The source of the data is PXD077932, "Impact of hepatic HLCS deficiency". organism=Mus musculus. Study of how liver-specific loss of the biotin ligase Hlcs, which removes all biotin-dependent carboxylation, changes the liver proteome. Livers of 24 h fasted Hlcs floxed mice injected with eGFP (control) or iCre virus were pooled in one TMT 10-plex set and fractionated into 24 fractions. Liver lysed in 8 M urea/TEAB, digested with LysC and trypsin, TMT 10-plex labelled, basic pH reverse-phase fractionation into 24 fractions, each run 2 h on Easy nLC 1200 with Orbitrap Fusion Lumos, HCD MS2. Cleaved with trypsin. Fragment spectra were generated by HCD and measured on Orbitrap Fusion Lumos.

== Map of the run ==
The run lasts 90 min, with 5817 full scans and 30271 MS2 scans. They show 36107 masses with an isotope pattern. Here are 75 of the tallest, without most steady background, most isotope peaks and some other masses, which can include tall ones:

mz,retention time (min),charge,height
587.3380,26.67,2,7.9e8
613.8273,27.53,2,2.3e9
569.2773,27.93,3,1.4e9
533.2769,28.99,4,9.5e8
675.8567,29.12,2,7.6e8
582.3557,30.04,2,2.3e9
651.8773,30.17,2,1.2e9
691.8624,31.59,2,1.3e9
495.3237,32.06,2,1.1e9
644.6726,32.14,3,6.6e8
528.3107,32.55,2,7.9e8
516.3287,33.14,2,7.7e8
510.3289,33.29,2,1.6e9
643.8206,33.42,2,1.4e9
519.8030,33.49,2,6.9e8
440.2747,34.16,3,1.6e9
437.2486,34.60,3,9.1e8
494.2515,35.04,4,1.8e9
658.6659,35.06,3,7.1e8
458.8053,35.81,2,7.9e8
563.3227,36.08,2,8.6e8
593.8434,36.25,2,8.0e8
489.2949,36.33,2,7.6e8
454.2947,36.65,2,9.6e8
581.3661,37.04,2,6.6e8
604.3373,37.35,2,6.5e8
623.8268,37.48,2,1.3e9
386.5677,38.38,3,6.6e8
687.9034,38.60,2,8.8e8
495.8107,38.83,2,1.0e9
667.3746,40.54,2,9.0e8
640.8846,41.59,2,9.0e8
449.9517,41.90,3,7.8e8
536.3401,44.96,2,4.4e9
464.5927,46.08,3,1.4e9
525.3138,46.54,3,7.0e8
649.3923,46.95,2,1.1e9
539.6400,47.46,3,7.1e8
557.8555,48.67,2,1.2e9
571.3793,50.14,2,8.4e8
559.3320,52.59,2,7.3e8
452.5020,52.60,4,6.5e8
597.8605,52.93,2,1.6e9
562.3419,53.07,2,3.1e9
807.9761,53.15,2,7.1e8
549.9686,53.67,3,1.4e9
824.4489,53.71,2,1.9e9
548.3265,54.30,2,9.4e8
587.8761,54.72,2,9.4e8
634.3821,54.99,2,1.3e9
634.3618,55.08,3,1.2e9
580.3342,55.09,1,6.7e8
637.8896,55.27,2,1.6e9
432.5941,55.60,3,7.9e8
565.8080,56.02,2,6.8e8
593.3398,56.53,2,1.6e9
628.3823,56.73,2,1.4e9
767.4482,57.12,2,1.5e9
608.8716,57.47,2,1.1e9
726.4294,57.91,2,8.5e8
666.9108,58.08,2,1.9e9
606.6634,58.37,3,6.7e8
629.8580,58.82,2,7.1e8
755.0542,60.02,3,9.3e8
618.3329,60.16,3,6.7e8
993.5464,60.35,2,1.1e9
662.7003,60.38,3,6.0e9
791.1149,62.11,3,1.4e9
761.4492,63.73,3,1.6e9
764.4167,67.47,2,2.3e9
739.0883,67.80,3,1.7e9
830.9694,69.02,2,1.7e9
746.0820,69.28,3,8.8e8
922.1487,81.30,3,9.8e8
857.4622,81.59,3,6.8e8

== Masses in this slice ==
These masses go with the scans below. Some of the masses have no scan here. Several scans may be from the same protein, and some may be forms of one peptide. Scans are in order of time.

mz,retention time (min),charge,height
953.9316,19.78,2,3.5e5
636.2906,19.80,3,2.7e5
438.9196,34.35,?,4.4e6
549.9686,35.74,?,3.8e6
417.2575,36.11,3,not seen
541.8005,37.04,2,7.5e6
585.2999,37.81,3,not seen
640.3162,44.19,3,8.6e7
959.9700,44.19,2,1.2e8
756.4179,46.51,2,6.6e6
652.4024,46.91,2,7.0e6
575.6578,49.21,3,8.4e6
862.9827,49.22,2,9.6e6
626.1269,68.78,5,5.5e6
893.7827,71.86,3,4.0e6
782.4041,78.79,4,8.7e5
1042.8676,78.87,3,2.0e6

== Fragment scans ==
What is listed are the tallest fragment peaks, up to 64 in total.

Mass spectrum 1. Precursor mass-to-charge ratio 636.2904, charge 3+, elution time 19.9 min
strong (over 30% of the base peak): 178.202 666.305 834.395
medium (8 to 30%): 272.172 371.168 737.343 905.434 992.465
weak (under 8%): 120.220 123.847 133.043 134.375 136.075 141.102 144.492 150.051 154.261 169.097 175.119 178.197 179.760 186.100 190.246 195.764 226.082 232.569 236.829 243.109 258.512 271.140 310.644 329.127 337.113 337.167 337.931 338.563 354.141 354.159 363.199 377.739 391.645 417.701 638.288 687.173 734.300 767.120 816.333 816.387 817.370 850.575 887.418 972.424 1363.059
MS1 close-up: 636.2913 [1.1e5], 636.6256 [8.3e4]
Peptide call: QNQPTSC(+57.02)VSAPASSETSR 0.99
Source protein: E3 SUMO-protein ligase RanBP2 (Ranbp2, Q9ERU9)
What each peak is: 175.119 y1 | 363.199 y3 | 666.305 y6 | 737.343 y7 | 834.395 y8 | 417.701 y8^2 | 905.434 y9 | 992.465 y10 | 243.109 b2 | 371.168 b3 | 816.333 b7 | 816.387 y8-H2O | 817.370 y8-NH3 | 887.418 y9-H2O | 226.082 b2-NH3 | 354.141 b3-NH3 | 638.288 b6-H2O | 141.102 internal AP-CO | 169.097 internal AP | 133.043 immonium C(cam)

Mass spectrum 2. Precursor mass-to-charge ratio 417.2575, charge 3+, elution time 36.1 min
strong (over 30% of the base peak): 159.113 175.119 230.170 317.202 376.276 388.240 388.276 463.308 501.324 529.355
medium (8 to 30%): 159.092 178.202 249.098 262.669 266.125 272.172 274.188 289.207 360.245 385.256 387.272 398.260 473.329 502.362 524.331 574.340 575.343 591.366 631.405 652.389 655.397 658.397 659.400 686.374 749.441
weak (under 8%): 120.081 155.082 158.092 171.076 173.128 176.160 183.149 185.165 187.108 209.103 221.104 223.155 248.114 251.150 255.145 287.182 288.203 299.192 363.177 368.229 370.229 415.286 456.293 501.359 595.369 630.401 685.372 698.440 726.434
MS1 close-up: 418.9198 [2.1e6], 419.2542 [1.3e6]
Peptide call: (+229.16)-SALPGAHLVR 0.99
Source protein: Probable RNA/DNA demethylase ALKBH6 (Alkbh6, Q8K2U2)
What each peak is: 175.119 y1 | 274.188 y2 | 387.272 y3 | 524.331 y4 | 262.669 y4^2 | 595.369 y5 | 652.389 y6 | 749.441 y7 | 317.202 b1 | 388.240 b2 | 501.324 b3 | 655.397 b5 | 726.434 b6 | 158.092 y1-NH3 | 370.229 b2-H2O | 289.207 a1 | 360.245 a2 | 473.329 a3 | 698.440 a6 | 155.082 internal PG | 209.103 internal AH | 223.155 internal HL-CO | 251.150 internal HL | 266.125 internal GAH | 363.177 internal PGAH | 230.170 tag ion

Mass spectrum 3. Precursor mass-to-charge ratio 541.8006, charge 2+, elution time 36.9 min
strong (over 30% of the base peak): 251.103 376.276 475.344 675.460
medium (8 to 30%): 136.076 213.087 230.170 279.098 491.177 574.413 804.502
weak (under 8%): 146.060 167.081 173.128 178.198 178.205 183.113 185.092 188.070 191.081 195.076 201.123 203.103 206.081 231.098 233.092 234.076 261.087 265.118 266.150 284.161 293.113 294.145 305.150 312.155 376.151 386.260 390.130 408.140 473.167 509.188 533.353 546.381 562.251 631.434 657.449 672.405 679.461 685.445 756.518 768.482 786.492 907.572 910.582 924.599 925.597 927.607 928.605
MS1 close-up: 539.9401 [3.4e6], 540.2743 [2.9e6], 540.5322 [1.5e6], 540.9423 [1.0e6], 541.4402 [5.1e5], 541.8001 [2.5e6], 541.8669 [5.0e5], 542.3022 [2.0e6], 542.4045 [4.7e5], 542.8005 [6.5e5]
Peptide call: DYETVVK(+229.16) 0.98
Source protein: Serine/threonine-protein phosphatase 5 (Ppp5c, Q60676)
What each peak is: 376.276 y1 | 475.344 y2 | 574.413 y3 | 675.460 y4 | 804.502 y5 | 279.098 b2 | 408.140 b3 | 509.188 b4 | 657.449 y4-H2O | 786.492 y5-H2O | 261.087 b2-H2O | 390.130 b3-H2O | 491.177 b4-H2O | 251.103 a2 | 173.128 internal TV-CO | 183.113 internal TV-H2O | 201.123 internal TV | 203.103 internal ET-CO | 213.087 internal ET-H2O | 231.098 internal ET | 265.118 internal YE-CO | 293.113 internal YE | 136.076 immonium Y | 230.170 tag ion

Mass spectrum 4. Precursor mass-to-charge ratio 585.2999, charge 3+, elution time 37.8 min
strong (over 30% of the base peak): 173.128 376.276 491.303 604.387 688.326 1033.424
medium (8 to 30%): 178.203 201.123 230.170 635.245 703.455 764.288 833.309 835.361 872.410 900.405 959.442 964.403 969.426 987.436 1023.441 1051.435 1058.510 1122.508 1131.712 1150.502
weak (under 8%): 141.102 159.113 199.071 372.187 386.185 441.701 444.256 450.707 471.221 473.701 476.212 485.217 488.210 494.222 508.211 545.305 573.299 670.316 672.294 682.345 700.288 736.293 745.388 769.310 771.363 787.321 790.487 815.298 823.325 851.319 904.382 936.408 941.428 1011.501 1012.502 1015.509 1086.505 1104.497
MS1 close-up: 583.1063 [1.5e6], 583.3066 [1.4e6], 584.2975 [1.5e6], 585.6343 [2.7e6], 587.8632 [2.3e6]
Peptide call: SLSREDM(+15.99)ESVLDK(+229.16) 0.99
Source protein: Signal recognition particle receptor subunit alpha (Srpra, Q9DBG7)
What each peak is: 376.276 y1 | 491.303 y2 | 604.387 y3 | 703.455 y4 | 790.487 y5 | 201.123 b2 | 444.256 b4 | 573.299 b5 | 688.326 b6 | 835.361 b7 | 964.403 b8 | 1051.435 b9 | 1150.502 b10 | 670.316 b6-H2O | 771.363 b7-CH4SO | 900.405 b8-CH4SO | 473.701 b8-H2O^2 | 987.436 b9-CH4SO | 1033.424 b9-H2O | 1086.505 b10-CH4SO | 173.128 a2 | 545.305 a5 | 936.408 a8 | 1023.441 a9 | 1122.508 a10 | 488.210 internal SRED | 230.170 tag ion

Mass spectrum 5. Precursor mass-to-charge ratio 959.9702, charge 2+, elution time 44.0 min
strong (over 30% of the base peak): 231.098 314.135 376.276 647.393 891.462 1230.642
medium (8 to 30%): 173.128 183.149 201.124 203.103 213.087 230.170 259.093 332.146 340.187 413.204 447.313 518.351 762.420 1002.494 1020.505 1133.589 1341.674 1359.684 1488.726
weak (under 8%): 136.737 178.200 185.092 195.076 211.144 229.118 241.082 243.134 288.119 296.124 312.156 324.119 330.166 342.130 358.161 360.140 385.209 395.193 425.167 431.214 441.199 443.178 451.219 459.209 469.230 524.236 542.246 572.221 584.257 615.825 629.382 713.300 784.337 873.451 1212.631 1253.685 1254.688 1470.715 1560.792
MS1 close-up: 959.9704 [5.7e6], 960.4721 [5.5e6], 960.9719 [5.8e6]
Peptide call: TETVEEPLEEDEAAK(+229.16) 0.99
Source protein: Endoplasmin (Hsp90b1, P08113)
What each peak is: 376.276 y1 | 447.313 y2 | 518.351 y3 | 647.393 y4 | 762.420 y5 | 891.462 y6 | 1020.505 y7 | 1133.589 y8 | 1230.642 y9 | 615.825 y9^2 | 1359.684 y10 | 1488.726 y11 | 231.098 b2 | 332.146 b3 | 431.214 b4 | 629.382 y4-H2O | 873.451 y6-H2O | 1002.494 y7-H2O | 1212.631 y9-H2O | 1341.674 y10-H2O | 1470.715 y11-H2O | 213.087 b2-H2O | 314.135 b3-H2O | 413.204 b4-H2O | 542.246 b5-H2O | 203.103 a2 | 173.128 internal TV-CO | 183.149 internal PL-CO | 201.124 internal TV | 211.144 internal PL | 229.118 internal VE | 241.082 internal EE-H2O | 243.134 internal LE | 259.093 internal EE | 312.156 internal ETV-H2O | 330.166 internal ETV | 340.187 internal EPL | 358.161 internal VEE | 459.209 internal ETVE | 469.230 internal EEPL | 584.257 internal PLEED | 713.300 internal PLEEDE | 230.170 tag ion

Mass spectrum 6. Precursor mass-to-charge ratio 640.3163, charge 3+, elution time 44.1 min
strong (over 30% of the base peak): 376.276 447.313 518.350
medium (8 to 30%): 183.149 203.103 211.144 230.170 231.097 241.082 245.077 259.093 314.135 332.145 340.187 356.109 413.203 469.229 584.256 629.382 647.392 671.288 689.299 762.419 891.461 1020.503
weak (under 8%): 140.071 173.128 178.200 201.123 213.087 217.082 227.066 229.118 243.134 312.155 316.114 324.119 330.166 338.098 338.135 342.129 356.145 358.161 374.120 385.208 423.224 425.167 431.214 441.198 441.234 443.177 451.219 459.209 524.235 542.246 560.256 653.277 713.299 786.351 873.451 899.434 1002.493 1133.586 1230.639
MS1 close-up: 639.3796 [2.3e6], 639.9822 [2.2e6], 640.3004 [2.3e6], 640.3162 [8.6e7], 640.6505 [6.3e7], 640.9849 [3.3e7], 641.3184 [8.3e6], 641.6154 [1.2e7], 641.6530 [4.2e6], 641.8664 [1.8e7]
Same neutral mass as scan 5, in a different charge state and at about the same time. Recurring here: scan 5's y2, y3, y4, y5, y6, y7, y8 and y9.
Peptide call: TETVEEPLEEDEAAK(+229.16) 0.99
Source protein: Endoplasmin (Hsp90b1, P08113)
What each peak is: 376.276 y1 | 447.313 y2 | 518.350 y3 | 647.392 y4 | 762.419 y5 | 891.461 y6 | 1020.503 y7 | 1133.586 y8 | 1230.639 y9 | 231.097 b2 | 332.145 b3 | 431.214 b4 | 560.256 b5 | 689.299 b6 | 786.351 b7 | 899.434 b8 | 629.382 y4-H2O | 873.451 y6-H2O | 1002.493 y7-H2O | 213.087 b2-H2O | 314.135 b3-H2O | 413.203 b4-H2O | 542.246 b5-H2O | 671.288 b6-H2O | 203.103 a2 | 173.128 internal TV-CO | 183.149 internal PL-CO | 201.123 internal TV | 211.144 internal PL | 217.082 internal ED-CO | 227.066 internal ED-H2O | 229.118 internal VE | 241.082 internal EE-H2O | 243.134 internal LE | 245.077 internal ED | 259.093 internal EE | 312.155 internal ETV-H2O | 316.114 internal DEA | 330.166 internal ETV | 338.135 internal EEP-H2O | 340.187 internal EPL | 356.109 internal EED-H2O | 356.145 internal EEP | 358.161 internal VEE | 374.120 internal EED | 459.209 internal ETVE | 469.229 internal EEPL | 584.256 internal PLEED | 713.299 internal PLEEDE | 230.170 tag ion

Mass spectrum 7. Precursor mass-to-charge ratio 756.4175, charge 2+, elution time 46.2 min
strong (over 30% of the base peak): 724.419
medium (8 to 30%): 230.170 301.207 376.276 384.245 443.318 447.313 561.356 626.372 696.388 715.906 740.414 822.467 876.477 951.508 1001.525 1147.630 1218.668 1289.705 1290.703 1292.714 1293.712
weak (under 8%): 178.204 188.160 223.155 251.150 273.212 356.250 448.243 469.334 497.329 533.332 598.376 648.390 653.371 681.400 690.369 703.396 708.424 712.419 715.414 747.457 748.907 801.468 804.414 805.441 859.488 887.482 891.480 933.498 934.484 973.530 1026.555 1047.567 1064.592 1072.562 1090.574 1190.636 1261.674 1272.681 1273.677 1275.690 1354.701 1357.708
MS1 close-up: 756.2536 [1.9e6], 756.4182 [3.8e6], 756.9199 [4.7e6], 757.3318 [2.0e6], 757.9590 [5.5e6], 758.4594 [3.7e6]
Peptide call: (+229.16)-AM(+15.99)IENFNAK(+229.16) 0.99
Source protein: N-alpha-acetyltransferase 10 (Naa10, Q9QY36)
What each peak is: 376.276 y1 | 447.313 y2 | 561.356 y3 | 708.424 y4 | 822.467 y5 | 951.508 y6 | 1064.592 y7 | 301.207 b1 | 448.243 b2 | 690.369 b4 | 804.414 b5 | 805.441 y5-NH3 | 933.498 y6-H2O | 934.484 y6-NH3 | 1047.567 y7-NH3 | 1147.630 y8-CH4SO | 384.245 b2-CH4SO | 497.329 b3-CH4SO | 626.372 b4-CH4SO | 740.414 b5-CH4SO | 887.482 b6-CH4SO | 1001.525 b7-CH4SO | 1072.562 b8-CH4SO | 273.212 a1 | 533.332 a3 | 724.419 precursor-CH4SO^2 | 230.170 tag ion

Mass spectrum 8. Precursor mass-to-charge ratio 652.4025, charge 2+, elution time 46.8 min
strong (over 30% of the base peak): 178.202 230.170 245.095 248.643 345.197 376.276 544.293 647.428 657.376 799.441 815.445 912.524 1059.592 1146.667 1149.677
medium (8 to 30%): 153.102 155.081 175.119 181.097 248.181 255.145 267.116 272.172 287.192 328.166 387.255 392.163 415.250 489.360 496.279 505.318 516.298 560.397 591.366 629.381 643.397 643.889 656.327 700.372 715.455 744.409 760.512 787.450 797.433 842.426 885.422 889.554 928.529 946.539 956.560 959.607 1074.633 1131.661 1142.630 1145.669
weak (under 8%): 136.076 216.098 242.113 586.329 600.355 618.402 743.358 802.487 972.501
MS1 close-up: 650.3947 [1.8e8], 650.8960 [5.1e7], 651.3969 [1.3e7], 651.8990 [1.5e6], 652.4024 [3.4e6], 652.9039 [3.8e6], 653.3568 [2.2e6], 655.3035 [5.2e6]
Peptide call: (+229.16)-GQELSALK(+229.16) 0.99
Source protein: ATP-binding cassette sub-family C member 6 (Abcc6, Q9R1S7)
What each peak is: 376.276 y1 | 489.360 y2 | 560.397 y3 | 647.428 y4 | 760.512 y5 | 889.554 y6 | 287.192 b1 | 415.250 b2 | 544.293 b3 | 657.376 b4 | 744.409 b5 | 815.445 b6 | 928.529 b7 | 797.433 b6-H2O | 387.255 a2 | 516.298 a3 | 629.381 a4 | 787.450 a6 | 643.397 precursor-H2O^2 | 643.889 precursor-NH3^2 | 230.170 tag ion

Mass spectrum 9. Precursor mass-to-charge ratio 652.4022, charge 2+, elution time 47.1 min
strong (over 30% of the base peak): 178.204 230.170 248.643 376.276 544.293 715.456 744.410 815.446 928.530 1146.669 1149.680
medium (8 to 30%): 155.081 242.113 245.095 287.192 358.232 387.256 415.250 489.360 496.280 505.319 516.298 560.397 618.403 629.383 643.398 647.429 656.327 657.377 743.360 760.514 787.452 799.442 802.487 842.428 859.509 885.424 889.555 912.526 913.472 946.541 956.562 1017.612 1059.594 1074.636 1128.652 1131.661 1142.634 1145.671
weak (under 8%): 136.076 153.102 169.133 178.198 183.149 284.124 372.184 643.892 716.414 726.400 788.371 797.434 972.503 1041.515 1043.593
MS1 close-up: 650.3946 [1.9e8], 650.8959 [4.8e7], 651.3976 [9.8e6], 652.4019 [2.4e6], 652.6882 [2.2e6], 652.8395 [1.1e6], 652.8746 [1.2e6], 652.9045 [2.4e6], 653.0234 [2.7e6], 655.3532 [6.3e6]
Same precursor as scan 8 and at about the same time. Shared peaks include scan 8's b6, b7, y1, y2, y3, y4, y5 and y6.
Peptide call: (+229.16)-GQELSALK(+229.16) 0.99
Source protein: ATP-binding cassette sub-family C member 6 (Abcc6, Q9R1S7)
What each peak is: 376.276 y1 | 489.360 y2 | 560.397 y3 | 647.429 y4 | 760.514 y5 | 889.555 y6 | 1017.612 y7 | 287.192 b1 | 415.250 b2 | 544.293 b3 | 657.377 b4 | 744.410 b5 | 815.446 b6 | 928.530 b7 | 726.400 b5-H2O | 797.434 b6-H2O | 387.256 a2 | 516.298 a3 | 629.383 a4 | 716.414 a5 | 787.452 a6 | 643.398 precursor-H2O^2 | 643.892 precursor-NH3^2 | 230.170 tag ion

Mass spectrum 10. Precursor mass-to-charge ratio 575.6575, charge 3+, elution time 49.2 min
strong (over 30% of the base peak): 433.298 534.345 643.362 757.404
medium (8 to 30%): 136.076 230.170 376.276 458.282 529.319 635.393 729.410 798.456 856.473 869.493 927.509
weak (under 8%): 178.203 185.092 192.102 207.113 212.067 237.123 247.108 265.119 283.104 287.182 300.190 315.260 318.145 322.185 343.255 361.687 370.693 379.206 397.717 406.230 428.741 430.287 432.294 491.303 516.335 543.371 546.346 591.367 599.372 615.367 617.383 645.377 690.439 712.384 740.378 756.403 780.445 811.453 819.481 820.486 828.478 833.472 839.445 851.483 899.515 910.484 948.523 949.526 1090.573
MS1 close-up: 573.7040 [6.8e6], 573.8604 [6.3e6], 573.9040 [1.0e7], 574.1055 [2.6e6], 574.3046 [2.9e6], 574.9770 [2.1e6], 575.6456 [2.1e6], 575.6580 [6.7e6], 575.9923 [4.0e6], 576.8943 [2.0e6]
Peptide call: (+229.16)-IDANNVAYTTGK(+229.16) 0.99
Source protein: Gamma-butyrobetaine dioxygenase (Bbox1, Q924Y0)
What each peak is: 376.276 y1 | 433.298 y2 | 534.345 y3 | 635.393 y4 | 798.456 y5 | 869.493 y6 | 343.255 b1 | 458.282 b2 | 529.319 b3 | 643.362 b4 | 757.404 b5 | 856.473 b6 | 927.509 b7 | 1090.573 b8 | 516.335 y3-H2O | 617.383 y4-H2O | 780.445 y5-H2O | 851.483 y6-H2O | 740.378 b5-NH3 | 839.445 b6-NH3 | 910.484 b7-NH3 | 315.260 a1 | 430.287 a2 | 615.367 a4 | 729.410 a5 | 828.478 a6 | 899.515 a7 | 237.123 internal YT-CO | 247.108 internal YT-H2O | 265.119 internal YT | 136.076 immonium Y | 230.170 tag ion
Likely also present: (+229.16)-SIIFEEHM(+15.99)DK(+229.16) (3+, m/z 574.98): 491.303 y2 | 543.371 b3 | 690.439 b4 | 819.481 b5 | 948.523 b6

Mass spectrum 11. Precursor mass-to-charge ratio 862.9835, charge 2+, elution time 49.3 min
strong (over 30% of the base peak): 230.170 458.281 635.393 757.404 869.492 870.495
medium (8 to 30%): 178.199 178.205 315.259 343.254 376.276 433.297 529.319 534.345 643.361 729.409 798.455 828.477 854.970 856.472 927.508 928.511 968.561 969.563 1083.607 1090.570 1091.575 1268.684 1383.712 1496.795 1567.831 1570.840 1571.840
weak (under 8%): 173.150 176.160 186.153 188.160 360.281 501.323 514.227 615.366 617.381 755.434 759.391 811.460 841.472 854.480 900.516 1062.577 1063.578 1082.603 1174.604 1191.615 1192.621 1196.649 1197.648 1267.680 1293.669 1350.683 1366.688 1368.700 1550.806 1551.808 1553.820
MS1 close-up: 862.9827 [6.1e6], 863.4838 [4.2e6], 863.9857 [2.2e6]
The same neutral mass as scan 10, at another charge and at about the same time. Shared peaks include that scan's b7, b8, y1, y2, y3, y4, y5 and y6.
Peptide call: (+229.16)-IDANNVAYTTGK(+229.16) 0.99
Source protein: Gamma-butyrobetaine dioxygenase (Bbox1, Q924Y0)
What each peak is: 376.276 y1 | 433.297 y2 | 534.345 y3 | 635.393 y4 | 798.455 y5 | 869.492 y6 | 968.561 y7 | 1082.603 y8 | 1196.649 y9 | 1267.680 y10 | 343.254 b1 | 458.281 b2 | 529.319 b3 | 643.361 b4 | 757.404 b5 | 856.472 b6 | 927.508 b7 | 1090.570 b8 | 1191.615 b9 | 617.381 y4-H2O | 315.259 a1 | 501.323 a3 | 615.366 a4 | 729.409 a5 | 828.477 a6 | 1062.577 a8 | 230.170 tag ion | 870.495 y6 isotope | 928.511 b7 isotope | 969.563 y7 isotope

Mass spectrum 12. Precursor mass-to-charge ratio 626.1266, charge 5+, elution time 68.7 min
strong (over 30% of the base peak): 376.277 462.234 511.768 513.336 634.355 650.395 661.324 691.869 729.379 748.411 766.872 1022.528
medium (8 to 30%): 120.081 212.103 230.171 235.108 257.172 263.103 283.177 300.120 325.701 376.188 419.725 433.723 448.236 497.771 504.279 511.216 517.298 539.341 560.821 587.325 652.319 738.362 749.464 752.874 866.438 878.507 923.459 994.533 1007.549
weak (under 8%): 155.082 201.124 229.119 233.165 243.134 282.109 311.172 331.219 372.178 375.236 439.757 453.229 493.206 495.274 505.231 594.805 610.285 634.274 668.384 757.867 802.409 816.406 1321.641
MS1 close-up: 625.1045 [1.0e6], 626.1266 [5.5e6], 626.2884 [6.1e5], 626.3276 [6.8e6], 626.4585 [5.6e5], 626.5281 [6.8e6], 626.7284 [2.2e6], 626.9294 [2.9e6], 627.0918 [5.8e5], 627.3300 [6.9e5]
Peptide call: (+229.16)-TWPDHGVPSDPGGVLDFLEEVHHK(+229.16) 0.99
Source protein: Tyrosine-protein phosphatase non-receptor type 11 (Ptpn11, P35235)
What each peak is: 376.277 y1 | 513.336 y2 | 257.172 y2^2 | 650.395 y3 | 325.701 y3^2 | 749.464 y4 | 375.236 y4^2 | 878.507 y5 | 439.757 y5^2 | 1007.549 y6 | 504.279 y6^2 | 560.821 y7^2 | 634.355 y8^2 | 691.869 y9^2 | 748.411 y10^2 | 331.219 b1 | 517.298 b2 | 729.379 b4 | 866.438 b5 | 433.723 b5^2 | 923.459 b6 | 462.234 b6^2 | 1022.528 b7 | 511.768 b7^2 | 1321.641 b10 | 661.324 b10^2 | 738.362 b12^2 | 766.872 b13^2 | 816.406 b14^2 | 495.274 y6-H2O^2 | 453.229 b6-H2O^2 | 594.805 b9-H2O^2 | 652.319 b10-H2O^2 | 757.867 b13-H2O^2 | 994.533 a7 | 155.082 internal PG | 201.124 internal LD-CO | 212.103 internal PGG | 229.119 internal LD | 235.108 internal DF-CO | 243.134 internal LE | 263.103 internal DF | 282.109 internal PSD-H2O | 300.120 internal PSD | 311.172 internal PGGV | 372.178 internal LEE | 376.188 internal LDF | 505.231 internal DFLE | 511.216 internal PSDPGG | 120.081 immonium F | 230.171 tag ion

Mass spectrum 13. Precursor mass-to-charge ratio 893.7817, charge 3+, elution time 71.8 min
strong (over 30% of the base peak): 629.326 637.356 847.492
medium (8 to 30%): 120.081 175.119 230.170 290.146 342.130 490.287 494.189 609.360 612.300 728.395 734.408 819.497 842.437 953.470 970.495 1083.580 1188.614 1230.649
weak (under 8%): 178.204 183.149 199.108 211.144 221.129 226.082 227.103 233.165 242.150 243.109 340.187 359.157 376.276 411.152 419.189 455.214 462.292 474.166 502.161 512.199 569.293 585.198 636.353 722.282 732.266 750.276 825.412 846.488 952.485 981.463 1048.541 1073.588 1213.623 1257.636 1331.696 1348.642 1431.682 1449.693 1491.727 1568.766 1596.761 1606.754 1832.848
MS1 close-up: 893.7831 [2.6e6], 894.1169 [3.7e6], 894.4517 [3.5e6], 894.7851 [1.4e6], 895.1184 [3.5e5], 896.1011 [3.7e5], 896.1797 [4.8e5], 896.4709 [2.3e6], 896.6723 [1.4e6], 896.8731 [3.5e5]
Peptide call: (+229.16)-PYFPIPEDC(+57.02)TFIQNVPLEDR 0.99
Source protein: Heterogeneous nuclear ribonucleoprotein U (Hnrnpu, Q8VEK3)
What each peak is: 175.119 y1 | 290.146 y2 | 419.189 y3 | 629.326 y5 | 728.395 y6 | 842.437 y7 | 970.495 y8 | 1083.580 y9 | 1230.649 y10 | 1331.696 y11 | 1491.727 y12 | 1606.754 y13 | 1832.848 y15 | 490.287 b2 | 637.356 b3 | 734.408 b4 | 847.492 b5 | 1073.588 b7 | 1188.614 b8 | 1348.642 b9 | 1449.693 b10 | 1596.761 b11 | 612.300 y5-NH3 | 825.412 y7-NH3 | 952.485 y8-H2O | 953.470 y8-NH3 | 1213.623 y10-NH3 | 1431.682 b10-H2O | 462.292 a2 | 609.360 a3 | 819.497 a5 | 1568.766 a11 | 183.149 internal PI-CO | 199.108 internal PE-CO | 211.144 internal PI | 227.103 internal PE | 242.150 internal IQ | 243.109 internal QN | 340.187 internal IPE | 342.130 internal PED | 455.214 internal IPED | 502.161 internal PEDC(+57.02) | 750.276 internal PEDC(+57.02)TF | 120.081 immonium F | 230.170 tag ion

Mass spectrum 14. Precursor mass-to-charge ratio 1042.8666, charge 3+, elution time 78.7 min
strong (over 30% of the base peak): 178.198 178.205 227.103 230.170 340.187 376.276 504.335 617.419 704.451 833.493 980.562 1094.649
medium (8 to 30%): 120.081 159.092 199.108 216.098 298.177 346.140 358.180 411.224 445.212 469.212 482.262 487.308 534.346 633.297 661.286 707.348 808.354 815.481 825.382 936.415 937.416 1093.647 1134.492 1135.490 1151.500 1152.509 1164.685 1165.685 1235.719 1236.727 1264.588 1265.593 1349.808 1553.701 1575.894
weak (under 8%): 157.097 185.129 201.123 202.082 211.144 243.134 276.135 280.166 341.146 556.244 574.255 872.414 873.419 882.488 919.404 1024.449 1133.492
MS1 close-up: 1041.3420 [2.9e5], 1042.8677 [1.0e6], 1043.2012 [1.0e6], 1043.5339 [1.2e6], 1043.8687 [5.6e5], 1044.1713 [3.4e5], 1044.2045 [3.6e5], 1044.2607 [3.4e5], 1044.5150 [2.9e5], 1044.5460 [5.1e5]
Peptide call: SPLM(+15.99)SEFQSQISSNPELAAIFESIQK(+229.16) 0.95
Source protein: Cullin-associated NEDD8-dissociated protein 1 (Cand1, Q6ZQ38)
What each peak is: 376.276 y1 | 504.335 y2 | 617.419 y3 | 704.451 y4 | 833.493 y5 | 980.562 y6 | 1093.647 y7 | 1164.685 y8 | 1235.719 y9 | 298.177 b3 | 445.212 b4 | 661.286 b6 | 808.354 b7 | 936.415 b8 | 1151.500 b10 | 1264.588 b11 | 487.308 y2-NH3 | 815.481 y5-H2O | 280.166 b3-H2O | 872.414 b8-CH4SO | 1133.492 b10-H2O | 157.097 a2 | 185.129 internal LA | 199.108 internal PE-CO | 201.123 internal IS | 202.082 internal SN | 211.144 internal PL | 216.098 internal QS | 227.103 internal PE | 243.134 internal EL | 276.135 internal FQ | 340.187 internal PEL | 341.146 internal NPE | 358.180 internal PLM(+15.99) | 411.224 internal PELA | 482.262 internal PELAA | 574.255 internal PLM(+15.99)SE | 120.081 immonium F | 230.170 tag ion | 873.419 b8-CH4SO isotope | 1094.649 y7 isotope | 1236.727 y9 isotope

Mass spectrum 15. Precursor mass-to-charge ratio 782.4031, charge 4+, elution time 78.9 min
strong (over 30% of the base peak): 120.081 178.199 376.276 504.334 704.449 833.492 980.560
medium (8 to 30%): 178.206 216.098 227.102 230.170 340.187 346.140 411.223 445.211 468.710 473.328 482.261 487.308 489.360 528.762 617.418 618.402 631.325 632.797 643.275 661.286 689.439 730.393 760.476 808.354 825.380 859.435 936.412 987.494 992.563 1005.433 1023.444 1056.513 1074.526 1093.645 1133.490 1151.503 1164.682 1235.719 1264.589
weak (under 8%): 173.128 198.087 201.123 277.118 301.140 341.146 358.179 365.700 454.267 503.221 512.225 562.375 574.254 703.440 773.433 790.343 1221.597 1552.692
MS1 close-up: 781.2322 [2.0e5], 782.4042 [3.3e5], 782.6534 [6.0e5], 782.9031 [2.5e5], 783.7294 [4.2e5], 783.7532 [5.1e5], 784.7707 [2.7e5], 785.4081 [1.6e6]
Same neutral mass as scan 14, at another charge and at about the same time. The peaks in common include that scan's y2, y3, y4, y5, y6, y7, y8 and y9.
Peptide call: SPLM(+15.99)SEFQSQISSNPELAAIFESIQK(+229.16) 0.95
Source protein: Cullin-associated NEDD8-dissociated protein 1 (Cand1, Q6ZQ38)
What each peak is: 376.276 y1 | 504.334 y2 | 617.418 y3 | 704.449 y4 | 833.492 y5 | 980.560 y6 | 1093.645 y7 | 1164.682 y8 | 1235.719 y9 | 445.211 b4 | 661.286 b6 | 808.354 b7 | 936.412 b8 | 1023.444 b9 | 1151.503 b10 | 1264.589 b11 | 1552.692 b14 | 487.308 y2-NH3 | 643.275 b6-H2O | 790.343 b7-H2O | 1005.433 b9-H2O | 1133.490 b10-H2O | 173.128 internal IS-CO | 198.087 internal QS-H2O | 201.123 internal IS | 216.098 internal QS | 227.102 internal PE | 277.118 internal EF | 340.187 internal PEL | 341.146 internal NPE | 358.179 internal PLM(+15.99) | 411.223 internal PELA | 482.261 internal PELAA | 574.254 internal PLM(+15.99)SE | 120.081 immonium F | 230.170 tag ion

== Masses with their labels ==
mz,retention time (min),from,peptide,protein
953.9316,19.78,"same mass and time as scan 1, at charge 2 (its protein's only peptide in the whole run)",QNQPTSC(+57.02)VSAPASSETSR,Ranbp2 (rests on one peptide)
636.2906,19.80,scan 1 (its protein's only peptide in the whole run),QNQPTSC(+57.02)VSAPASSETSR,Ranbp2 (rests on one peptide)
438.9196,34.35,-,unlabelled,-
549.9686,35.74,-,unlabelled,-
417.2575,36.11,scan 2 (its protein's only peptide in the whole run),(+229.16)-SALPGAHLVR,Alkbh6 (rests on one peptide)
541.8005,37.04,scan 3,DYETVVK(+229.16),Ppp5c
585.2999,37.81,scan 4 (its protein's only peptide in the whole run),SLSREDM(+15.99)ESVLDK(+229.16),Srpra (rests on one peptide)
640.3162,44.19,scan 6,TETVEEPLEEDEAAK(+229.16),Hsp90b1
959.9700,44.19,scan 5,TETVEEPLEEDEAAK(+229.16),Hsp90b1
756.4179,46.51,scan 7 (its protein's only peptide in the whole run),(+229.16)-AM(+15.99)IENFNAK(+229.16),Naa10 (rests on one peptide)
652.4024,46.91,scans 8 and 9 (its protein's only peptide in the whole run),(+229.16)-GQELSALK(+229.16),Abcc6 (rests on one peptide)
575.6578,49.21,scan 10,(+229.16)-IDANNVAYTTGK(+229.16),Bbox1
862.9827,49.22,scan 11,(+229.16)-IDANNVAYTTGK(+229.16),Bbox1
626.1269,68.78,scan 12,(+229.16)-TWPDHGVPSDPGGVLDFLEEVHHK(+229.16),Ptpn11
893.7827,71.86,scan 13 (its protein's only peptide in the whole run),(+229.16)-PYFPIPEDC(+57.02)TFIQNVPLEDR,Hnrnpu (rests on one peptide)
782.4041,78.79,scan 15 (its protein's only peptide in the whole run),SPLM(+15.99)SEFQSQISSNPELAAIFESIQK(+229.16),Cand1 (rests on one peptide)
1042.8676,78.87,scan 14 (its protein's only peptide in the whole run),SPLM(+15.99)SEFQSQISSNPELAAIFESIQK(+229.16),Cand1 (rests on one peptide)